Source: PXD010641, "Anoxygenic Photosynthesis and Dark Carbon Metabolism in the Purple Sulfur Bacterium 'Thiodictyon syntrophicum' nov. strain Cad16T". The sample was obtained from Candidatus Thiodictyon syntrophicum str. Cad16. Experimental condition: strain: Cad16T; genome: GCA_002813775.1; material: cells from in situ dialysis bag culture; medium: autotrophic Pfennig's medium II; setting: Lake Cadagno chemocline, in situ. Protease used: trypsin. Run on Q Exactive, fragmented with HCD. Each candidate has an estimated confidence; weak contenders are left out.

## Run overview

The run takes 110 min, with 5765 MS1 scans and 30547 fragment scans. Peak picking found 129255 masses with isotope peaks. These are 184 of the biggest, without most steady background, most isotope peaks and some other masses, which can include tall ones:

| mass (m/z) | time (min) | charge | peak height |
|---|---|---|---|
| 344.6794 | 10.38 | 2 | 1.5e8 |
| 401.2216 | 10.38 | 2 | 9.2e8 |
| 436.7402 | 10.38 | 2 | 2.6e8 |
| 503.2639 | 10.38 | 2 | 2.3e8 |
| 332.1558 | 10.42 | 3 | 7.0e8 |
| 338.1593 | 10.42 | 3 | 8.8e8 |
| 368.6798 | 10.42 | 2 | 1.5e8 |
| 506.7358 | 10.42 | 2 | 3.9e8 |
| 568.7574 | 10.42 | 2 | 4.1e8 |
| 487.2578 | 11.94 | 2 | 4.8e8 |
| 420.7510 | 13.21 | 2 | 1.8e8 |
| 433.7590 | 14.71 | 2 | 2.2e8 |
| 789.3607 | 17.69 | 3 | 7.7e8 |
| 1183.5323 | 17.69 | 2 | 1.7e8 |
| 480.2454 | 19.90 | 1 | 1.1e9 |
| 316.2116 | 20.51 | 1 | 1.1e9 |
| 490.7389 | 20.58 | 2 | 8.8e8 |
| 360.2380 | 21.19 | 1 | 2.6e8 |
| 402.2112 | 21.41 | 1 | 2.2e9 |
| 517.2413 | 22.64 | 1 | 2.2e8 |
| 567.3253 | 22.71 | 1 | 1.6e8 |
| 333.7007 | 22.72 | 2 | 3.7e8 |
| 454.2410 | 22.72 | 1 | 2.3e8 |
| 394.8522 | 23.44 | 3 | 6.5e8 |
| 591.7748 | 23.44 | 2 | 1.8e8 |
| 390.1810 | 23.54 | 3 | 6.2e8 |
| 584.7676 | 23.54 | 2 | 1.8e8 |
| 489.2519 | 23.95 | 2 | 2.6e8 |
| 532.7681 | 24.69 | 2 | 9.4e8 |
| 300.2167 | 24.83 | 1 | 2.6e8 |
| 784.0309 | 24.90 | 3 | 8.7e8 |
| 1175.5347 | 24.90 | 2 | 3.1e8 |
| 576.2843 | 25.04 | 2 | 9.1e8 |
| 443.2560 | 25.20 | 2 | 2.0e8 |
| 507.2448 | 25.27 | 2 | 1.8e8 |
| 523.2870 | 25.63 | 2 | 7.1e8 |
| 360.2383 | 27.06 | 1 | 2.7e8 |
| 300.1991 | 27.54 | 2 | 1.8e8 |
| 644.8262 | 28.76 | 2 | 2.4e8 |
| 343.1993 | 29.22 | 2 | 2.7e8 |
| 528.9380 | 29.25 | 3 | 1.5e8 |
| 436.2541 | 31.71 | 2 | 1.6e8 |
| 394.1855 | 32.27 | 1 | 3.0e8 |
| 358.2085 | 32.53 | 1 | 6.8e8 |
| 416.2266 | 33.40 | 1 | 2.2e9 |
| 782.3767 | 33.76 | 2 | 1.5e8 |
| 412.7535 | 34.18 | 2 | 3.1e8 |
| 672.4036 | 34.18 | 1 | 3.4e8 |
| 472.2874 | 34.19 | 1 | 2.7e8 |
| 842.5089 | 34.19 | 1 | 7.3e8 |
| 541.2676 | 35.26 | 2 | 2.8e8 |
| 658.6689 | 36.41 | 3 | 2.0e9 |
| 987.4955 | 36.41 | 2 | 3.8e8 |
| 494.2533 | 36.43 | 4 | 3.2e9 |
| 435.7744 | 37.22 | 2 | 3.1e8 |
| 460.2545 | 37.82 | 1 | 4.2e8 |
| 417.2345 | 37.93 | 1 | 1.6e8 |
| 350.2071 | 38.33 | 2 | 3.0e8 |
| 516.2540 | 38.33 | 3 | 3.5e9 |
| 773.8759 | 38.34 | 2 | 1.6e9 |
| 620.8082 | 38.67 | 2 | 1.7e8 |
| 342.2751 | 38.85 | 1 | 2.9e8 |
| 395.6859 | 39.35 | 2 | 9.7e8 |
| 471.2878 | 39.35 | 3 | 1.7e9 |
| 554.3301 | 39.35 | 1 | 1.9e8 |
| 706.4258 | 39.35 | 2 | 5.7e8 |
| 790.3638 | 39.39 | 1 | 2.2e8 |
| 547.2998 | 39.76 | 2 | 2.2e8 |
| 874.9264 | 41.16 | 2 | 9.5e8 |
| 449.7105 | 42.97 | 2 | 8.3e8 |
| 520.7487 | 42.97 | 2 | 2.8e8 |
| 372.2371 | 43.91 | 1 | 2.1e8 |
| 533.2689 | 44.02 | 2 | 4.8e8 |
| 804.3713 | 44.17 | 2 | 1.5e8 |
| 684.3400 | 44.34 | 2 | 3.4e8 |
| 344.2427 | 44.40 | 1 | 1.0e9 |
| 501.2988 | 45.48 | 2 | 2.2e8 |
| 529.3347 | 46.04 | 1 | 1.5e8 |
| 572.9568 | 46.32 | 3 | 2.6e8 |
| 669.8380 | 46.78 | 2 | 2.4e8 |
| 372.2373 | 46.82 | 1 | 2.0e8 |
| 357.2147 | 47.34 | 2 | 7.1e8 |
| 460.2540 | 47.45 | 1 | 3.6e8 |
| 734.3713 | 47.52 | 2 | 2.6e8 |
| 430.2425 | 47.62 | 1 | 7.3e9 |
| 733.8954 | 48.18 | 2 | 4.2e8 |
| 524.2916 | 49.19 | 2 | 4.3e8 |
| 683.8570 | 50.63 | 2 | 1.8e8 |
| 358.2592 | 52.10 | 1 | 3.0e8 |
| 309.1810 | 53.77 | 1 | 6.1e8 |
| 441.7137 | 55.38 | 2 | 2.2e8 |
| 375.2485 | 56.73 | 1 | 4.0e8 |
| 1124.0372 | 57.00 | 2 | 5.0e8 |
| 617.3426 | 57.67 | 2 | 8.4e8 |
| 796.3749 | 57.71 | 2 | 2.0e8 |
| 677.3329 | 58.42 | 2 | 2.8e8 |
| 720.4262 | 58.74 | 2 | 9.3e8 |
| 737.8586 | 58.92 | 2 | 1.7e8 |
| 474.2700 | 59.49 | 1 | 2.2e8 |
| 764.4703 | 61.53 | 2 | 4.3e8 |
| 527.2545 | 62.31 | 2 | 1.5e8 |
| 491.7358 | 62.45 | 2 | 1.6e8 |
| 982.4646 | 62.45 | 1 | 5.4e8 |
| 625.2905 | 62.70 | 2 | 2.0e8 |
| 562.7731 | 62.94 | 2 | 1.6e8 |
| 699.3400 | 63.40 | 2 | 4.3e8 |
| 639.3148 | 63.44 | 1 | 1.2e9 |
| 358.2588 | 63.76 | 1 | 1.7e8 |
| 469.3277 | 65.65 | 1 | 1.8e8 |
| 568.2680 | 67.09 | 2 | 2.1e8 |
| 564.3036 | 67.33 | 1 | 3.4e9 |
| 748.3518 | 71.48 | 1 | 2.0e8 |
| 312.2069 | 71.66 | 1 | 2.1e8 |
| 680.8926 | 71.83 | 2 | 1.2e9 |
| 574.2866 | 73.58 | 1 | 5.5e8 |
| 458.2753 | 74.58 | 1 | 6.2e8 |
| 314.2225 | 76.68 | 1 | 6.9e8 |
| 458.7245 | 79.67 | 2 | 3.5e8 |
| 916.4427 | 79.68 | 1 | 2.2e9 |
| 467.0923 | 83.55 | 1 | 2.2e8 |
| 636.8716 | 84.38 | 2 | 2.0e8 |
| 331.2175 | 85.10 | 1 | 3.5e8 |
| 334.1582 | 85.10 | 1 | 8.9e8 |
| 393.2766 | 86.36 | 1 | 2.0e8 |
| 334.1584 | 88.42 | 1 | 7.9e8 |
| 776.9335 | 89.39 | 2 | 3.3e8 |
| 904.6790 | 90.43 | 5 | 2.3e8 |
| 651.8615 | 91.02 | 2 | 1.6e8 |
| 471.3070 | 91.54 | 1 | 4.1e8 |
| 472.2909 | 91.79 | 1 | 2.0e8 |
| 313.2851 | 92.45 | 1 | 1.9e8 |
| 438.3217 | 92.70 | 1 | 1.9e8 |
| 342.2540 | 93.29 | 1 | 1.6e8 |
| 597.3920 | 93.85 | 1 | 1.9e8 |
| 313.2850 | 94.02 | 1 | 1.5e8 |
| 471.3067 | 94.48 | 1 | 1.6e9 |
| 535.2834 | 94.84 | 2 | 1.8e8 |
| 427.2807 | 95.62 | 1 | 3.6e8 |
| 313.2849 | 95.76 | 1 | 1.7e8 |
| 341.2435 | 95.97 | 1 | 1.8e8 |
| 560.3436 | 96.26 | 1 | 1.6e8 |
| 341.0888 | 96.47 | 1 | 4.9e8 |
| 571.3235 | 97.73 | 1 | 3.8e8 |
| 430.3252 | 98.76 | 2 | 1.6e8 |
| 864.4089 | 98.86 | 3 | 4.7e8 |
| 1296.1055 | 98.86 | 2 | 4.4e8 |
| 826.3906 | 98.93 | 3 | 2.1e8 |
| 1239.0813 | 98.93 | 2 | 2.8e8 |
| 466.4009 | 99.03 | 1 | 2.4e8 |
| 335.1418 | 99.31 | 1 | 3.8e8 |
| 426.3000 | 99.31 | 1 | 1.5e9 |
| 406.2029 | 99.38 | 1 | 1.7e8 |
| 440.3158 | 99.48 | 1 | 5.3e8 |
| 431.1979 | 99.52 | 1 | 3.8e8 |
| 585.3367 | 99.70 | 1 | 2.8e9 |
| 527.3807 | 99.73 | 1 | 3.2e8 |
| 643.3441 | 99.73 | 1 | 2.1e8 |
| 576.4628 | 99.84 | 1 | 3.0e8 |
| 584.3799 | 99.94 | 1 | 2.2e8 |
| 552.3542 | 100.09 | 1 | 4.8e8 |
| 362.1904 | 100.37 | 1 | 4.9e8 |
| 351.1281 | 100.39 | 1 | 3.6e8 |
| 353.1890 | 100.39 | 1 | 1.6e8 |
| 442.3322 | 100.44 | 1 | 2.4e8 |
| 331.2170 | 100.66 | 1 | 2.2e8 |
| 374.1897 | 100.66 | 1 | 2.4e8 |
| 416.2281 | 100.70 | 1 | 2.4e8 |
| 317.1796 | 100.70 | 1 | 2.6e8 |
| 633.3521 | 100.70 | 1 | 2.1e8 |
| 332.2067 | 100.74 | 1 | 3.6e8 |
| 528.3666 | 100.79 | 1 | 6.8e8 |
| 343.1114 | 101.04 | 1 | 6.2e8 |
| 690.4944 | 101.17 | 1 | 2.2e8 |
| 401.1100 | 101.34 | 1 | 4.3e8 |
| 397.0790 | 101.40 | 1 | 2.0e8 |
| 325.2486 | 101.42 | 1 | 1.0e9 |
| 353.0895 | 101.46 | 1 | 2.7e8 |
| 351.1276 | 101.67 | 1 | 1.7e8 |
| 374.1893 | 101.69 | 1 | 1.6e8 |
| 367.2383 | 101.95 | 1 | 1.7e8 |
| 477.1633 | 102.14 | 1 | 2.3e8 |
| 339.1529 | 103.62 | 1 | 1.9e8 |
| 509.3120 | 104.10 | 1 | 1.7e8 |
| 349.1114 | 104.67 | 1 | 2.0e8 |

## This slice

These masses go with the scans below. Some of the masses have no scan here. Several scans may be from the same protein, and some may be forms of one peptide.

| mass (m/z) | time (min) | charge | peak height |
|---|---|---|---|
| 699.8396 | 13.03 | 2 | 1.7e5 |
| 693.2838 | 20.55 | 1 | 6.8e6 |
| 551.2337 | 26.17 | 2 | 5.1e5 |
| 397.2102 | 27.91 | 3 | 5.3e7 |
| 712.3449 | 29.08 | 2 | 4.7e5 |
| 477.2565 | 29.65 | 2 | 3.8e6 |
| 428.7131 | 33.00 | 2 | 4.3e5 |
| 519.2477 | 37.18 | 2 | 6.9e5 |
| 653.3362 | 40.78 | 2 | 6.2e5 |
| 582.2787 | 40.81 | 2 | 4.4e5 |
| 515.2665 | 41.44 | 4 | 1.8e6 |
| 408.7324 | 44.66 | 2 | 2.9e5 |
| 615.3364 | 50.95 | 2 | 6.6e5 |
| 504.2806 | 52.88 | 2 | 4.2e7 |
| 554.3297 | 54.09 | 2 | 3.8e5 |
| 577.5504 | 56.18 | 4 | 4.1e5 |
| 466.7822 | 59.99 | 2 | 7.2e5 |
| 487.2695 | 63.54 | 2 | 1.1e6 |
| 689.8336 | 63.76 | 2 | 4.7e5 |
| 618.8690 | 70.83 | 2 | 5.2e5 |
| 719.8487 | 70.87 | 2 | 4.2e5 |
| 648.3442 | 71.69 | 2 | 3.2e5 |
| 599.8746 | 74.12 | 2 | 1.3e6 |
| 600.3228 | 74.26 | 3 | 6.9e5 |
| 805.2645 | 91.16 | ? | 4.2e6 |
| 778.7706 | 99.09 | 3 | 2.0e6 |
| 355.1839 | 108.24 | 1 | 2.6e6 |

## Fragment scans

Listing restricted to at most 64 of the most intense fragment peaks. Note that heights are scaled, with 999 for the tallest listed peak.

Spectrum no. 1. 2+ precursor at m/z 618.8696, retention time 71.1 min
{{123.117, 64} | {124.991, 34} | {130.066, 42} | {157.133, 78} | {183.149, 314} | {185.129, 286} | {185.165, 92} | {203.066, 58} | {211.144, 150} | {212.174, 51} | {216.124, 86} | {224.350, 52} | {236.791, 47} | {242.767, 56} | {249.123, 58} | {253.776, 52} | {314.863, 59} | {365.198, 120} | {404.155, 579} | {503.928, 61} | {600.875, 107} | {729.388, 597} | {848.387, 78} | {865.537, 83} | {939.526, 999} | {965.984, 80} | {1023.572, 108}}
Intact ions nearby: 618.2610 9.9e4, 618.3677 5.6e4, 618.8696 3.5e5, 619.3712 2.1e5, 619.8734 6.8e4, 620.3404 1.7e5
Possible peptides: {"IAIPIPEQLSR": "probable, 90%"}
From: histidinol-phosphate transaminase (THSYN_12325, A0A2K8U8D5, Candidatus Thiodictyon)
Marked peaks: 939.526 [y8] | 729.388 [y6] | 183.149 [int. IP-CO] | 185.129 [b2] | 211.144 [int. IP] | 365.198 [y6++] | 157.133 [a2]

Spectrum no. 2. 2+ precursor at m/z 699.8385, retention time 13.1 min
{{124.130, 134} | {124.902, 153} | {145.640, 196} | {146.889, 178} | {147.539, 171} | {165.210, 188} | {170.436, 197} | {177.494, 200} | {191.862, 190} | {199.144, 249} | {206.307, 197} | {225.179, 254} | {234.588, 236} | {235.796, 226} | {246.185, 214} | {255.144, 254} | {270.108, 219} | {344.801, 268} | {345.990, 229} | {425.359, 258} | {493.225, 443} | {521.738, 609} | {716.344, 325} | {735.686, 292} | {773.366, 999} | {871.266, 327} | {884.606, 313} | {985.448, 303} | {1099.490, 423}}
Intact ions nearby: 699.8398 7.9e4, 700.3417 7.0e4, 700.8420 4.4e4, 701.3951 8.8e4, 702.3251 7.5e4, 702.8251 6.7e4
Possible peptides: {"VVTGGPDGGGAGGGGGAR": "probable, 90%"}
From: Restriction endonuclease subunit R (THSYN_06330, A0A2K8U4U3, Candidatus Thiodictyon)
Marked peaks: 773.366 [y11] | 521.738 [y14++] | 493.225 [y13++] | 1099.490 [y15] | 716.344 [y10] | 985.448 [y13] | 199.144 [b2] | 270.108 [int. GPD]

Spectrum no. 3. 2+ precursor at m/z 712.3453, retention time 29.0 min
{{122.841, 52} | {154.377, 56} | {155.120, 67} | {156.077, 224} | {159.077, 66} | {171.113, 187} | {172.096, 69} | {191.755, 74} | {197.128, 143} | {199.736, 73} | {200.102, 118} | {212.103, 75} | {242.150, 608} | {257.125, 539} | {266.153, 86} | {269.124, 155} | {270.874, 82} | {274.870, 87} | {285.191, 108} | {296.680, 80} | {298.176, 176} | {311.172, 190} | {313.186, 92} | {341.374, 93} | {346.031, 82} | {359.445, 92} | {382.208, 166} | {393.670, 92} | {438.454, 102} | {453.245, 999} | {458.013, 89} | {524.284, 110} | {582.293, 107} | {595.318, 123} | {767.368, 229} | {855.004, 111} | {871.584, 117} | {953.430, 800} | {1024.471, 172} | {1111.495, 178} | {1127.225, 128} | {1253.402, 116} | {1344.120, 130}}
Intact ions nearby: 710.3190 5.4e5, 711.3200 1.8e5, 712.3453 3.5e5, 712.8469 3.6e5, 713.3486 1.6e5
Possible peptides: {"IGAASAGEGDAAPVTH": "secure, 99%"}
From: Multidrug transporter (THSYN_31585, A0A2K8UIT0, Candidatus Thiodictyon)
Marked peaks: 453.245 [y4] | 953.430 [y10] | 242.150 [b3] | 257.125 [y2] | 767.368 [y8] | 156.077 [y1] | 171.113 [b2] | 1111.495 [y12] | 298.176 [int. PVT] | 1024.471 [y11] | 382.208 [b5-H2O] | 197.128 [int. PV] | 595.318 [y6] | 200.102 [int. GAA] | 524.284 [y5] | 285.191 [a4] | 313.186 [b4] | 159.077 [int. AS]

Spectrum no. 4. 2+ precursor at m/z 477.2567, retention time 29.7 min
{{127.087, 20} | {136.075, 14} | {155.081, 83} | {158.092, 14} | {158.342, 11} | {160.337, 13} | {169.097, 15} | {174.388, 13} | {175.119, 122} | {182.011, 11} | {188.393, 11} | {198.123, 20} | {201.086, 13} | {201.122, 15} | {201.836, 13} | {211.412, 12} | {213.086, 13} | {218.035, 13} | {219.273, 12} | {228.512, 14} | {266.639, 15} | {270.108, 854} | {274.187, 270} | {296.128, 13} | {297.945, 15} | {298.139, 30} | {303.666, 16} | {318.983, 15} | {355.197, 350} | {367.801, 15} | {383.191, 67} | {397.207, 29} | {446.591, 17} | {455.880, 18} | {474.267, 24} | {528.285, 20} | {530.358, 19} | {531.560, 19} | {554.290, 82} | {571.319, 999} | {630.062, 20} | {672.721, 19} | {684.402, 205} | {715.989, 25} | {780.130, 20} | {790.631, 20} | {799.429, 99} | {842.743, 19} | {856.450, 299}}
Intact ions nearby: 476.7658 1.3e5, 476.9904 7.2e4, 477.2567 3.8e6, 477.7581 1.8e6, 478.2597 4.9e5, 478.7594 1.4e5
Possible peptides: {"PGDIPAEVR": "probable, 90%"}
Marked peaks: 571.319 [y5] | 270.108 [b3] | 355.197 [a4] | 856.450 [y8] | 274.187 [y2] | 684.402 [y6] | 175.119 [y1] | 799.429 [y7] | 155.081 [b2] | 554.290 [y5-NH3] | 383.191 [b4] | 298.139 [int. PAE] | 397.207 [int. DIPA] | 474.267 [y4] | 127.087 [a2] | 169.097 [int. PA] | 158.092 [y1-NH3] | 201.086 [int. AE]

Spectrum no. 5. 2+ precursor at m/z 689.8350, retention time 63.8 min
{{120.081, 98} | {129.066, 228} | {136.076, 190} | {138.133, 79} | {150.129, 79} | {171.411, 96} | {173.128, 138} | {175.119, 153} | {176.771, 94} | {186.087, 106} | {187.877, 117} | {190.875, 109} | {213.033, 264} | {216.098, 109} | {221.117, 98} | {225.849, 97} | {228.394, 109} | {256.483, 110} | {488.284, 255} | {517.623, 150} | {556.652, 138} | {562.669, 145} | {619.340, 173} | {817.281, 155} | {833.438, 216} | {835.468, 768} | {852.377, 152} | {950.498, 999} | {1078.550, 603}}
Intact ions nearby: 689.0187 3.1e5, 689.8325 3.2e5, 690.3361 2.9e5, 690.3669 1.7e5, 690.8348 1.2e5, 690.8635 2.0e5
Possible peptides: {"GAGDGADFSLALER": "secure, 99%"}
From: Peptidase C14 caspase catalytic subunit p20 (THSYN_13775, A0A2K8U8K1, Candidatus Thiodictyon)
Marked peaks: 950.498 [y8] | 835.468 [y7] | 1078.550 [y10] | 488.284 [y4] | 129.066 [b2] | 175.119 [y1] | 186.087 [b3] | 120.081 [imm(F)]

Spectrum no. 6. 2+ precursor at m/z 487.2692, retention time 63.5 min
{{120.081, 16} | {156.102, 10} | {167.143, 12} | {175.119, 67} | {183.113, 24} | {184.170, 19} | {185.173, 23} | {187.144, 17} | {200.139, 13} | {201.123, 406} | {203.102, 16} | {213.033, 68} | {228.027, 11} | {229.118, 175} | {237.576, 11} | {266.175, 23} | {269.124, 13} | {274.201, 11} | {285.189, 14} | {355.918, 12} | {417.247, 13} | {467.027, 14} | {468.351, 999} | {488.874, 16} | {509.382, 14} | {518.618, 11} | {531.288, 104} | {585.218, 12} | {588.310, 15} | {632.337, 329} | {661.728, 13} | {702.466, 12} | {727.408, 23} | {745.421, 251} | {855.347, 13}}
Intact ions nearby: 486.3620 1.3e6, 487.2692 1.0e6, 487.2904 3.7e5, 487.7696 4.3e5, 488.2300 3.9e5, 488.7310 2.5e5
Possible peptides: {"DLLTNLER": "secure, 99%"}
From: Tubulin like (THSYN_14865, A0A2K8U959, Candidatus Thiodictyon)
Marked peaks: 201.123 [a2] | 632.337 [y5] | 745.421 [y6] | 229.118 [b2] | 531.288 [y4] | 175.119 [y1] | 727.408 [y6-H2O] | 417.247 [y3]

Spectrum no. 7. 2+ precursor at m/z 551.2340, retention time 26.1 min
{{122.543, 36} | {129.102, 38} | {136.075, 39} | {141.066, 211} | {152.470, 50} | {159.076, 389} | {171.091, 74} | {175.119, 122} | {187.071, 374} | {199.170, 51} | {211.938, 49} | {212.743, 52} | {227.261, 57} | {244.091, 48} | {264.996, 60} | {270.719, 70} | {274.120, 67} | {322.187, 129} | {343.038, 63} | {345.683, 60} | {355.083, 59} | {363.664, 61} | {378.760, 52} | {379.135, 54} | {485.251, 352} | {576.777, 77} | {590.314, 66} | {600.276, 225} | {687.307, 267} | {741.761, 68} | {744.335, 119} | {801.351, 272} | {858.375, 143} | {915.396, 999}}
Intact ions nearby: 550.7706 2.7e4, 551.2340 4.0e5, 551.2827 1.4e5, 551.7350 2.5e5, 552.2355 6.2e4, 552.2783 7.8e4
Possible peptides: {"GEGGGGSDYFR": "secure, 99%"}
From: Tubulin like (THSYN_14865, A0A2K8U959, Candidatus Thiodictyon)
Marked peaks: 915.396 [y9] | 159.076 [a2] | 187.071 [b2] | 485.251 [y3] | 801.351 [y7] | 687.307 [y5] | 600.276 [y4] | 858.375 [y8] | 322.187 [y2] | 175.119 [y1] | 744.335 [y6] | 363.664 [y6-H2O++] | 244.091 [b3] | 136.075 [imm(Y)]

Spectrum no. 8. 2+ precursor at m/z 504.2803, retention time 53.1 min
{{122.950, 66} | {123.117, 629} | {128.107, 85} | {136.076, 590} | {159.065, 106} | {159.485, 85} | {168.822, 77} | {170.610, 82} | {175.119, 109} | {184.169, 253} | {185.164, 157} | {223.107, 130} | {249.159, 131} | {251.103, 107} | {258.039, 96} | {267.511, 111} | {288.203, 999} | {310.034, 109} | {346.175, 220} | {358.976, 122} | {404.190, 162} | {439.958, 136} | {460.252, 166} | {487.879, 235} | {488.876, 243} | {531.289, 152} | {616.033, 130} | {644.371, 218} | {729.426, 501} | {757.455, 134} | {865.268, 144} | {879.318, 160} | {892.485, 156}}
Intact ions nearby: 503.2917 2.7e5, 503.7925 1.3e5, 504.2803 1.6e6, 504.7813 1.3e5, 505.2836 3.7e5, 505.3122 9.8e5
Possible peptides: {"YSILAGDIR": "secure, 99%"}
From: Peptidase C14 caspase catalytic subunit p20 (THSYN_13775, A0A2K8U8K1, Candidatus Thiodictyon)
Marked peaks: 288.203 [y2] | 136.076 [imm(Y)] | 346.175 [b3-H2O] | 644.371 [y6] | 460.252 [y4] | 531.289 [y5] | 757.455 [y7] | 223.107 [a2] | 175.119 [y1] | 251.103 [b2]

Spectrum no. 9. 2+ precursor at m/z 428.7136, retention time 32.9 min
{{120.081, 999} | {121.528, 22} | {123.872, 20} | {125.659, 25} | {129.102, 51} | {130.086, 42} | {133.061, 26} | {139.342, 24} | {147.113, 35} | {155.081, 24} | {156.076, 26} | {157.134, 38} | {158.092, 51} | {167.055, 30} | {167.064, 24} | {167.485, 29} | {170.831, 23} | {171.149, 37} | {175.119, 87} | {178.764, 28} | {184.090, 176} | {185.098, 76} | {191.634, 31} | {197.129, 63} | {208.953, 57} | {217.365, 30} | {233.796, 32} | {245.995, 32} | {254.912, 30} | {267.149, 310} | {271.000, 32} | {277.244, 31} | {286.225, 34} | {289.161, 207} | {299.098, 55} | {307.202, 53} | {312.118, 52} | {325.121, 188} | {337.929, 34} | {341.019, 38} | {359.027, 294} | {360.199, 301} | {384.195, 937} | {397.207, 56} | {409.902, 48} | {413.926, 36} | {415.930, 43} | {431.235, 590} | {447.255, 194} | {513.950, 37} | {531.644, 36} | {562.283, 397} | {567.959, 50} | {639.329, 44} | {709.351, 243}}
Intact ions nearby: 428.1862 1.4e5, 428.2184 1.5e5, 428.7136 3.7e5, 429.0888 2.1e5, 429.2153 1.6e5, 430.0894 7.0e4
Possible peptides: {"FFDGSGVK": "favoured, 80%"}
From: histidinol-phosphate transaminase (THSYN_12325, A0A2K8U8D5, Candidatus Thiodictyon), if the peptide is right
Marked peaks: 120.081 [imm(F)] | 562.283 [y6] | 267.149 [a2] | 709.351 [y7] | 447.255 [y5] | 129.102 [y1-H2O] | 130.086 [y1-NH3] | 147.113 [y1]

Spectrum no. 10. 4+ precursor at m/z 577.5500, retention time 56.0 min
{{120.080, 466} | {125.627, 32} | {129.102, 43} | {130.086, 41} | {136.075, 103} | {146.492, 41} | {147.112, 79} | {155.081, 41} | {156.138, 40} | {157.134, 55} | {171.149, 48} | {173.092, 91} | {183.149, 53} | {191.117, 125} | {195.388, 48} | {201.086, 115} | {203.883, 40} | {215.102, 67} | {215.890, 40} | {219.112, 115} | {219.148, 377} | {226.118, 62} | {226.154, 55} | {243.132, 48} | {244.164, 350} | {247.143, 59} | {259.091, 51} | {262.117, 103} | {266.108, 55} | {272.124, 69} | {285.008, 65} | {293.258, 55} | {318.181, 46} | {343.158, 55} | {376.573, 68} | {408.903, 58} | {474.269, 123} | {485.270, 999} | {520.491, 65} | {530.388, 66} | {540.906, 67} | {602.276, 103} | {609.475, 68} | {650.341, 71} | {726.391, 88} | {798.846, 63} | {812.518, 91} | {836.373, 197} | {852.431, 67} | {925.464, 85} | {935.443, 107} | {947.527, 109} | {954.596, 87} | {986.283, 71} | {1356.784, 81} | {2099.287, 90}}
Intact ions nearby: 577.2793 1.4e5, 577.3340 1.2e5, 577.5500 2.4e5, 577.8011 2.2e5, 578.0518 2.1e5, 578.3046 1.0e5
Possible peptides: {"VFNPDYEREPLPQELHVPK": "probable, 90%"}
From: ADP/GDP-polyphosphate phosphotransferase (THSYN_30690, A0A2K8UI73, Candidatus Thiodictyon)
Marked peaks: 120.080 [imm(F)] | 219.148 [a2] | 244.164 [y2] | 474.269 [y8++] | 947.527 [y8] | 136.075 [imm(Y)] | 925.464 [y15++] | 147.112 [y1] | 247.143 [b2] | 226.154 [y2-H2O] | 129.102 [y1-H2O] | 130.086 [y1-NH3]
Likely interfering peptide: AFVSFPGDADK (2+), giving 219.112 [b2] | 318.181 [b3] | 602.276 [y6] | 836.373 [y8] | 935.443 [y9]

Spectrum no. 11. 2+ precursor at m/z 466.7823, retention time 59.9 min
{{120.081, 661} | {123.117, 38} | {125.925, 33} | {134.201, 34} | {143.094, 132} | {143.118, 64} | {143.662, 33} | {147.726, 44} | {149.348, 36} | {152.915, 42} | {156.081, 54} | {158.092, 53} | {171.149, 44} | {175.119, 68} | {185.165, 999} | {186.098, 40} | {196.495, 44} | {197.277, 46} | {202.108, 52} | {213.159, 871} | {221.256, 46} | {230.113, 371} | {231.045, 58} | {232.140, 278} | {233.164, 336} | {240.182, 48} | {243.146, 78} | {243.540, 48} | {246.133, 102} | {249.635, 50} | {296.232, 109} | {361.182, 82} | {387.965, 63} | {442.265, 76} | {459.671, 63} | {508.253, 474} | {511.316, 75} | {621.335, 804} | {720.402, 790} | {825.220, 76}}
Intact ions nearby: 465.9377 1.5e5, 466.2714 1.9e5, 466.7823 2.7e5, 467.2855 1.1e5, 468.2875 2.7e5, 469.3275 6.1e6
Possible peptides: {"VLVIFEGR": "secure, 99%"}
From: ADP/GDP-polyphosphate phosphotransferase (THSYN_30690, A0A2K8UI73, Candidatus Thiodictyon)
Marked peaks: 185.165 [a2] | 213.159 [b2] | 621.335 [y5] | 720.402 [y6] | 120.081 [imm(F)] | 508.253 [y4] | 232.140 [y2] | 361.182 [y3] | 175.119 [y1] | 158.092 [y1-NH3]

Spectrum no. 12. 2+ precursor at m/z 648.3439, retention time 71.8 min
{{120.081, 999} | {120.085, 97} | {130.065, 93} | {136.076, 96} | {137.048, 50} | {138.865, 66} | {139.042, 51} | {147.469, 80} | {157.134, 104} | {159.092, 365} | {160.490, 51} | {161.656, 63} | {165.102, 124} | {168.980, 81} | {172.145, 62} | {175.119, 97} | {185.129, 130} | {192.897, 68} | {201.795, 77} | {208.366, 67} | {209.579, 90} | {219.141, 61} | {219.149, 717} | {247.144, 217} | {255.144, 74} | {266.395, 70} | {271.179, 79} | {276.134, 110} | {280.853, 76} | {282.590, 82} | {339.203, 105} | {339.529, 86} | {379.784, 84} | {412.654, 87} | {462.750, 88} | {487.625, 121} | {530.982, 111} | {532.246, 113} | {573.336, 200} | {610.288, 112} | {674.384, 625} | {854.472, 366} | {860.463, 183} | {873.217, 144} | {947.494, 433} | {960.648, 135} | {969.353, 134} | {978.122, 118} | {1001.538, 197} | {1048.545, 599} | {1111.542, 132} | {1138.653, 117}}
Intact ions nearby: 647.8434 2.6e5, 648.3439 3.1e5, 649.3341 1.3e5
Possible peptides: none found

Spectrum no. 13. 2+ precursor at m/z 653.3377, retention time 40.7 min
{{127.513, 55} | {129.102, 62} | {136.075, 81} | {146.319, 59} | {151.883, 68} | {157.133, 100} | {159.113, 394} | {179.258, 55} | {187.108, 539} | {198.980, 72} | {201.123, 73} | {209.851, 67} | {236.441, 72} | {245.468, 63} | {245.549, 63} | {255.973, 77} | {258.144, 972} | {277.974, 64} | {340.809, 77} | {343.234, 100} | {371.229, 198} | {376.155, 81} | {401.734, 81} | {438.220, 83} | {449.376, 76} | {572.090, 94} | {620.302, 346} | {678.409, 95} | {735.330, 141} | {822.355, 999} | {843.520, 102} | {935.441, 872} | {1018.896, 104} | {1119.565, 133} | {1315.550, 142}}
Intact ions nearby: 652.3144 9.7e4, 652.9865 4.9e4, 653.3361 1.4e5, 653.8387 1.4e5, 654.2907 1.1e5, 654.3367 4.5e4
Possible peptides: {"SVALISDTTEGGR": "secure, 99%"}
From: Tubulin like (THSYN_14865, A0A2K8U959, Candidatus Thiodictyon)
Marked peaks: 822.355 [y8] | 258.144 [b3] | 935.441 [y9] | 187.108 [b2] | 159.113 [a2] | 620.302 [y6] | 371.229 [b4] | 735.330 [y7] | 1119.565 [y11] | 343.234 [a4] | 201.123 [int. IS]

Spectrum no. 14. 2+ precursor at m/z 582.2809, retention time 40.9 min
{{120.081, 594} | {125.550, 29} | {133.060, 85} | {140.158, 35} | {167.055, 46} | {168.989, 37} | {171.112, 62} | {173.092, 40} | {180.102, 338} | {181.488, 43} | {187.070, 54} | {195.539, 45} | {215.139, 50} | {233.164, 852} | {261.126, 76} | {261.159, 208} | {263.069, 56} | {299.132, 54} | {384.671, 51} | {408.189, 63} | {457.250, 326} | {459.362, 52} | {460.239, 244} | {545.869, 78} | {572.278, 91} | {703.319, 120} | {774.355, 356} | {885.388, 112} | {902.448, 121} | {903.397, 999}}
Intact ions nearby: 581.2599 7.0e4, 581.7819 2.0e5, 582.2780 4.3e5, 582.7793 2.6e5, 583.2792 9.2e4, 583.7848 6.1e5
Possible peptides: {"FIEAMDQGPR": "secure, 99%"}
From: histidinol-phosphate transaminase (THSYN_12325, A0A2K8U8D5, Candidatus Thiodictyon)
Marked peaks: 903.397 [y8] | 233.164 [a2] | 120.081 [imm(F)] | 774.355 [y7] | 457.250 [y4] | 261.159 [b2] | 703.319 [y6] | 885.388 [y8-H2O] | 572.278 [y5]

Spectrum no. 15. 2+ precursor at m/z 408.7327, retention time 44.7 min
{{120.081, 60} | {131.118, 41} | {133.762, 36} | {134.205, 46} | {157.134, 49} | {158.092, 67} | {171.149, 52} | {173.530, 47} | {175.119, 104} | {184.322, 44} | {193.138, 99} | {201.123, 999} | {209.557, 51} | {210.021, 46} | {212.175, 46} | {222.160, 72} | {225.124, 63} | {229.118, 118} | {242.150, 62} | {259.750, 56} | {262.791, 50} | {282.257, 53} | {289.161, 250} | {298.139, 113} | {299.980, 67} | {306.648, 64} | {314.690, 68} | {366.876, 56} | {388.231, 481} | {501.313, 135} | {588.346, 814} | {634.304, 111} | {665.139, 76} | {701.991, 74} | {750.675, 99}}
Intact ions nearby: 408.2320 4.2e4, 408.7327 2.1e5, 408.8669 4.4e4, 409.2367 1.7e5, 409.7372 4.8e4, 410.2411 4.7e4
Possible peptides: {"DLSLVGGR": "secure, 99%"}
From: Peptidase C14 caspase catalytic subunit p20 (THSYN_13775, A0A2K8U8K1, Candidatus Thiodictyon)
Marked peaks: 201.123 [a2] | 588.346 [y6] | 388.231 [y4] | 289.161 [y3] | 501.313 [y5] | 229.118 [b2] | 298.139 [b3-H2O] | 175.119 [y1] | 158.092 [y1-NH3]

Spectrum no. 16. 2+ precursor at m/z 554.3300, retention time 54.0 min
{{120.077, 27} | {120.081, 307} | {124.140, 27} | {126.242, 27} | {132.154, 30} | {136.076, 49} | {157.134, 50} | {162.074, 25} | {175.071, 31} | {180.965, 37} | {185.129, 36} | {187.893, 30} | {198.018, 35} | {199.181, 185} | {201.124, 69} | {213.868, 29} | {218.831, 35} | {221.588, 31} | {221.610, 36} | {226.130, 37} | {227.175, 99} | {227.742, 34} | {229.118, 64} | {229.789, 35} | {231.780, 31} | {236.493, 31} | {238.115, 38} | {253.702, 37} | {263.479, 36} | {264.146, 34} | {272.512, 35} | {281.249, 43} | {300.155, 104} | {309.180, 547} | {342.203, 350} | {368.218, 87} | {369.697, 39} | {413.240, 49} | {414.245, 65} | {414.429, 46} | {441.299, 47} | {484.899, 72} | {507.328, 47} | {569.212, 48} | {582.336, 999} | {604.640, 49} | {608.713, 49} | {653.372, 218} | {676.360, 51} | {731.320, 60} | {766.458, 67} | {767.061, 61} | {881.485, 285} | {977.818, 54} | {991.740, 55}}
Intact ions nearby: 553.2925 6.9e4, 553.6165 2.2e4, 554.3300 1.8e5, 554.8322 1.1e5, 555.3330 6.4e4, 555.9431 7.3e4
Possible peptides: {"LLDLAPAPAAR": "secure, 99%"}
From: Peptidase C14 caspase catalytic subunit p20 (THSYN_13775, A0A2K8U8K1, Candidatus Thiodictyon)
Marked peaks: 582.336 [y6] | 342.203 [b3] | 881.485 [y9] | 653.372 [y7] | 199.181 [a2] | 300.155 [int. DLA] | 227.175 [b2] | 201.124 [int. LD-CO] | 766.458 [y8] | 414.245 [y4] | 229.118 [int. LD] | 157.134 [int. LA-CO] | 413.240 [int. LDLA] | 185.129 [int. LA]

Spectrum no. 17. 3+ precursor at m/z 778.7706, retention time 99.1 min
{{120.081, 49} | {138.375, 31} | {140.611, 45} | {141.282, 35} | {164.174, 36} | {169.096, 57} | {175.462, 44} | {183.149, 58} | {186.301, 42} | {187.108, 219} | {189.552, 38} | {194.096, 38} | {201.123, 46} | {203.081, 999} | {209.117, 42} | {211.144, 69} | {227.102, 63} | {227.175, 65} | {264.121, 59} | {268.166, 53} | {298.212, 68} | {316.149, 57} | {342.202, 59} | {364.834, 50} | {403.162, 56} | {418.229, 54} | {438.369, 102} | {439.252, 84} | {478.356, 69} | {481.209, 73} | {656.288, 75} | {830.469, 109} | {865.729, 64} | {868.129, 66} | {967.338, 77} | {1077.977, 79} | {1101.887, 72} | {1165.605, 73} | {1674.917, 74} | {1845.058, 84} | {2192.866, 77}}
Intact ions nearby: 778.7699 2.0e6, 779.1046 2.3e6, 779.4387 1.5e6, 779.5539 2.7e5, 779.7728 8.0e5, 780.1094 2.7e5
Possible peptides: no peptide assigned

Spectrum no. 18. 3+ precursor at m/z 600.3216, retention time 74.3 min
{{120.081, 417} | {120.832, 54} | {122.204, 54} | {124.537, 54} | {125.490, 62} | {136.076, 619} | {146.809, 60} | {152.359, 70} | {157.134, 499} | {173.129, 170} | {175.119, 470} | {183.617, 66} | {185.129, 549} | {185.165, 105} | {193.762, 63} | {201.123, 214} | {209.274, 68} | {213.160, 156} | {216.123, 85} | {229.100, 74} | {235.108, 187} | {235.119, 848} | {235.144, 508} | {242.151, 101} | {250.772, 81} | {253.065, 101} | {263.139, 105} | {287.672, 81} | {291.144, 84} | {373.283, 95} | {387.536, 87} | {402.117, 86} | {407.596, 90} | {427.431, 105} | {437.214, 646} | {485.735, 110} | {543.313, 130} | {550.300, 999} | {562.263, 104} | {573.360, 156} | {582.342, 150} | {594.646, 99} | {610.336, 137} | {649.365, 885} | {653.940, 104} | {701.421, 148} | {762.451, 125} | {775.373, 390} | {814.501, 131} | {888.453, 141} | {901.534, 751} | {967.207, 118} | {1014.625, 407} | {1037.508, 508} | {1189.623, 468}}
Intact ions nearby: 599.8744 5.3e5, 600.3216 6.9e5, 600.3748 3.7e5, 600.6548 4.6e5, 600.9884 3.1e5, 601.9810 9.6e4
Possible peptides: {"YVPHLPSGGEIVLFDR": "probable, 90%"}
From: ADP/GDP-polyphosphate phosphotransferase (THSYN_30690, A0A2K8UI73, Candidatus Thiodictyon)
Marked peaks: 550.300 [y4] | 649.365 [y5] | 235.119 [int. PH] | 437.214 [y3] | 136.076 [imm(Y)] | 235.144 [a2] | 1037.508 [b10] | 175.119 [y1] | 1189.623 [y11] | 120.081 [imm(F)] | 213.160 [int. IV] | 582.342 [a5] | 610.336 [b5] | 762.451 [y6] | 263.139 [b2] | 185.165 [int. IV-CO] | 594.646 [precursor-NH3+++]
Likely interfering peptide: ALLSLQAELIK (2+), giving 185.129 [b2] | 373.283 [y3] | 573.360 [y5] | 701.421 [y6] | 814.501 [y7] | 901.534 [y8] | 1014.625 [y9]

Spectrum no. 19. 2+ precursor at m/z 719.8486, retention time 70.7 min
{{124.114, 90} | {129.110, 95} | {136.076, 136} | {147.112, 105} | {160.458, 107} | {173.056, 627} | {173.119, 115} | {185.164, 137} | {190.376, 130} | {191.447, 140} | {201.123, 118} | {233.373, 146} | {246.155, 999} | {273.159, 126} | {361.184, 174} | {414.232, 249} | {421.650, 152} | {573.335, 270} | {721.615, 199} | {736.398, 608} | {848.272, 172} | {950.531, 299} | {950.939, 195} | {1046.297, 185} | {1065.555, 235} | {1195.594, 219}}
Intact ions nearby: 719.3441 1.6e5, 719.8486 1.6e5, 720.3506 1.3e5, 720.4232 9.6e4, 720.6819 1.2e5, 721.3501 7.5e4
Possible peptides: {"DGAEDTLYLVDAR isolated at M+1": "secure, 99%"}
From: Tubulin like (THSYN_14865, A0A2K8U959, Candidatus Thiodictyon)
Marked peaks: 246.155 [y2] | 173.056 [b2] | 736.398 [y6] | 950.531 [y8] | 573.335 [y5] | 1065.555 [y9] | 361.184 [y3] | 136.076 [imm(Y)]

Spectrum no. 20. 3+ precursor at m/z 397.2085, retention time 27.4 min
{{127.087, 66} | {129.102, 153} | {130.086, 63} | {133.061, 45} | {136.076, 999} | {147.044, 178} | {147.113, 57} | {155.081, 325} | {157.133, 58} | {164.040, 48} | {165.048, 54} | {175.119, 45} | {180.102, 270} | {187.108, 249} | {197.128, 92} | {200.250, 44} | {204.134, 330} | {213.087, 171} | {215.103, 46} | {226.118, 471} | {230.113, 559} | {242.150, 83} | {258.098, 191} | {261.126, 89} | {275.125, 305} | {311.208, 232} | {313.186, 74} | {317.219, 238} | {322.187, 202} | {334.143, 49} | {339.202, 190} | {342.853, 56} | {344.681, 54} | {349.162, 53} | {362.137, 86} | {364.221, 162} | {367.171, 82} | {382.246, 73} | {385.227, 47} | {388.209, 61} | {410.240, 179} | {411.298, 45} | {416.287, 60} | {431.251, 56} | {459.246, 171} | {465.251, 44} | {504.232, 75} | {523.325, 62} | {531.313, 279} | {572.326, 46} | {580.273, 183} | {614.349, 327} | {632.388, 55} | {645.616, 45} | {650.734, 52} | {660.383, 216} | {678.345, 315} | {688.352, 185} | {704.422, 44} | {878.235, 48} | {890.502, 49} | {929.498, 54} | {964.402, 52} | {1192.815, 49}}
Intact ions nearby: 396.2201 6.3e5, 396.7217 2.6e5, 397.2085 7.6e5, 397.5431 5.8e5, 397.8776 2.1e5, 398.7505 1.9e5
Possible peptides: unknown

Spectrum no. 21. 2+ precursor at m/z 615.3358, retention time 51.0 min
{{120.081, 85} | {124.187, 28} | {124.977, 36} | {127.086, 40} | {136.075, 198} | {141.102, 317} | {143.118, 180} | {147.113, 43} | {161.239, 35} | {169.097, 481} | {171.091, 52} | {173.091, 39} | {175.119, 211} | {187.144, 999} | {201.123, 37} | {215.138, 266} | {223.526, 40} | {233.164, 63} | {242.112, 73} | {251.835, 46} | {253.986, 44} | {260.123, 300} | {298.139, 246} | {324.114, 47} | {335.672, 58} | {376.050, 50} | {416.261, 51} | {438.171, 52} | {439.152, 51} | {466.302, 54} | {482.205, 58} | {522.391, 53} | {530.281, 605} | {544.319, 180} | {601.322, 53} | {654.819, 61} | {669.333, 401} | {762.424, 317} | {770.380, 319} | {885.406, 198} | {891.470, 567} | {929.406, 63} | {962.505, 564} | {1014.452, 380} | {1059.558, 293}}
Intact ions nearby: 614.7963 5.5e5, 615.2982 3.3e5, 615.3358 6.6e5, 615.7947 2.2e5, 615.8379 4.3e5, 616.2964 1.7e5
Possible peptides: {"AVPAEFAQQLR": "secure, 99%"}
From: Tubulin like (THSYN_14865, A0A2K8U959, Candidatus Thiodictyon)
Marked peaks: 530.281 [y9++] | 891.470 [y7] | 962.505 [y8] | 762.424 [y6] | 1059.558 [y9] | 298.139 [int. PAE] | 175.119 [y1] | 544.319 [y4] | 143.118 [a2] | 120.081 [imm(F)] | 416.261 [y3]
Likely interfering peptide: TLEDTPFYSR (2+), giving 215.138 [b2] | 669.333 [y5] | 770.380 [y6] | 885.406 [y7] | 1014.452 [y8]

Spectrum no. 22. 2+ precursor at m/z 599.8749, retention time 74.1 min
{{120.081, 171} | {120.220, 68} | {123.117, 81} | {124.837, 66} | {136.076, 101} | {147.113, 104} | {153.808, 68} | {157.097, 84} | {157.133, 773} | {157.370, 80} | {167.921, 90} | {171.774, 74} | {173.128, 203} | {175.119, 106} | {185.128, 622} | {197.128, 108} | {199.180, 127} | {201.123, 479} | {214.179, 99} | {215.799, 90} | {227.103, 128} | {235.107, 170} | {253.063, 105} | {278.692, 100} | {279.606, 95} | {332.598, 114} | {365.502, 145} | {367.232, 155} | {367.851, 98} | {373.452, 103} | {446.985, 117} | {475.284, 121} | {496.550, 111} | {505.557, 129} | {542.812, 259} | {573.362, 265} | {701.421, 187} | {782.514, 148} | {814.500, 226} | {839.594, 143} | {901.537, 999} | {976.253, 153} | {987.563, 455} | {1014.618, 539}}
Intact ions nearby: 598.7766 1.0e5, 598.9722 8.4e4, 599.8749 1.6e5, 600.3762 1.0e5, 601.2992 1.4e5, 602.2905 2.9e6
Possible peptides: {"ALLSLQAELIK": "secure, 99%"}
From: ADP/GDP-polyphosphate phosphotransferase (THSYN_30690, A0A2K8UI73, Candidatus Thiodictyon)
Marked peaks: 901.537 [y8] | 157.133 [a2] | 185.128 [b2] | 1014.618 [y9] | 201.123 [int. LS] | 573.362 [y5] | 814.500 [y7] | 173.128 [int. LS-CO] | 701.421 [y6] | 367.232 [b4-H2O] | 147.113 [y1]

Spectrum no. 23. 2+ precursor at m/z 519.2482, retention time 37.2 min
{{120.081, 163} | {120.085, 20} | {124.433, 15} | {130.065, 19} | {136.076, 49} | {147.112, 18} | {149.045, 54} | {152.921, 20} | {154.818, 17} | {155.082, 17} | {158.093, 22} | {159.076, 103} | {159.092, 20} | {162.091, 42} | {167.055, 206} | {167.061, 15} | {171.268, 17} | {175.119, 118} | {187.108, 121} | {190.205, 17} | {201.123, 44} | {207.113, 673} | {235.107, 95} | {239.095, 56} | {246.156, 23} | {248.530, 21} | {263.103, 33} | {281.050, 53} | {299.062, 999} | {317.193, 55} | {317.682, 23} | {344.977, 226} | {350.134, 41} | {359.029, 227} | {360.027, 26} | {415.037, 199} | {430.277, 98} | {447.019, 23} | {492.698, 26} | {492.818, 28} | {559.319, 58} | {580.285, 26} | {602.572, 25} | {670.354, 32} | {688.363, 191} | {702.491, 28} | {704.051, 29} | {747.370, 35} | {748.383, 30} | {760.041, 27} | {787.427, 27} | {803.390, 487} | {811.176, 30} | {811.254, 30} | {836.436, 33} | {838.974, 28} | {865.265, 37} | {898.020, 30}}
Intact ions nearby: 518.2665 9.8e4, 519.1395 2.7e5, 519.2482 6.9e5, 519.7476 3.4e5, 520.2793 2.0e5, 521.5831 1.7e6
Possible peptides: {"SFDEEIAAR": "secure, 99%"}
From: Tubulin like (THSYN_14865, A0A2K8U959, Candidatus Thiodictyon)
Marked peaks: 207.113 [a2] | 803.390 [y7] | 688.363 [y6] | 120.081 [imm(F)] | 175.119 [y1] | 430.277 [y4] | 235.107 [b2] | 559.319 [y5] | 317.193 [y3] | 350.134 [b3] | 670.354 [y6-H2O] | 246.156 [y2] | 158.093 [y1-NH3]

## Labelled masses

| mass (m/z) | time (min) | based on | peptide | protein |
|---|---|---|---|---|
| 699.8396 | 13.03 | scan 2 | VVTGGPDGGGAGGGGGAR | Restriction endonuclease subunit R (A0A2K8U4U3) |
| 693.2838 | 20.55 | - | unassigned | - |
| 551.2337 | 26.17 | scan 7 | GEGGGGSDYFR | Tubulin like (A0A2K8U959) |
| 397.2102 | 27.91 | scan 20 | unassigned | - |
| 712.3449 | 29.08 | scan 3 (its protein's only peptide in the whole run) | IGAASAGEGDAAPVTH | Multidrug transporter (A0A2K8UIT0) (rests on one peptide) |
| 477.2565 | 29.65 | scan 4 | PGDIPAEVR | - |
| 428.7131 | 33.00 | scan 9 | FFDGSGVK (uncertain) | histidinol-phosphate transaminase (A0A2K8U8D5), if the peptide is right |
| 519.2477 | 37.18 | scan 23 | SFDEEIAAR | Tubulin like (A0A2K8U959) |
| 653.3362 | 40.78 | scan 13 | SVALISDTTEGGR | Tubulin like (A0A2K8U959) |
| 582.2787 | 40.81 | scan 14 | FIEAMDQGPR | histidinol-phosphate transaminase (A0A2K8U8D5) |
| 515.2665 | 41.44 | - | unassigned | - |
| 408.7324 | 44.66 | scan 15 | DLSLVGGR | Peptidase C14 caspase catalytic subunit p20 (A0A2K8U8K1) |
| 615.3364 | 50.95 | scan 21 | AVPAEFAQQLR | Tubulin like (A0A2K8U959) |
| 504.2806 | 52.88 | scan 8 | YSILAGDIR | Peptidase C14 caspase catalytic subunit p20 (A0A2K8U8K1) |
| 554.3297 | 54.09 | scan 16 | LLDLAPAPAAR | Peptidase C14 caspase catalytic subunit p20 (A0A2K8U8K1) |
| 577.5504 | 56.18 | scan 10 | VFNPDYEREPLPQELHVPK | ADP/GDP-polyphosphate phosphotransferase (A0A2K8UI73) |
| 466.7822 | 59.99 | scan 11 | VLVIFEGR | ADP/GDP-polyphosphate phosphotransferase (A0A2K8UI73) |
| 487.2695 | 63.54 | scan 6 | DLLTNLER | Tubulin like (A0A2K8U959) |
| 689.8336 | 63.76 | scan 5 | GAGDGADFSLALER | Peptidase C14 caspase catalytic subunit p20 (A0A2K8U8K1) |
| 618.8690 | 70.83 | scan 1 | IAIPIPEQLSR | histidinol-phosphate transaminase (A0A2K8U8D5) |
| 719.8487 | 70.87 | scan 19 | DGAEDTLYLVDAR isolated at M+1 | Tubulin like (A0A2K8U959) |
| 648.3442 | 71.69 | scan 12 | unassigned | - |
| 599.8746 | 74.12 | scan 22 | ALLSLQAELIK | ADP/GDP-polyphosphate phosphotransferase (A0A2K8UI73) |
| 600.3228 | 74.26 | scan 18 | YVPHLPSGGEIVLFDR | ADP/GDP-polyphosphate phosphotransferase (A0A2K8UI73) |
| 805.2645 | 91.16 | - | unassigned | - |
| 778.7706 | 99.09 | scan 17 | unassigned | - |
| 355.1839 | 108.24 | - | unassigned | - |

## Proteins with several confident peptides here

- Scans 1 and 14: 2 peptides of histidinol-phosphate transaminase (THSYN_12325, A0A2K8U8D5, Candidatus Thiodictyon). These scans cover residues 188-197 and 378-388 of its 401 residues. Scan 9 may belong here too.
- Scans 5, 8, 15 and 16: 4 peptides of Peptidase C14 caspase catalytic subunit p20 (THSYN_13775, A0A2K8U8K1, Candidatus Thiodictyon). These scans cover residues 344-354, 644-651, 675-688 and 1008-1016 of its 1095 residues.
- Scans 6, 7, 13, 19, 21 and 23: 6 peptides of Tubulin like (THSYN_14865, A0A2K8U959, Candidatus Thiodictyon). These scans cover residues 287-299, 486-496, 518-525, 647-655, 663-675 and 827-837 of its 1088 residues.
- Scans 10, 11, 18 and 22: 4 peptides of ADP/GDP-polyphosphate phosphotransferase (THSYN_30690, A0A2K8UI73, Candidatus Thiodictyon). These scans cover residues 59-69, 81-88, 130-145 and 286-304 of its 306 residues.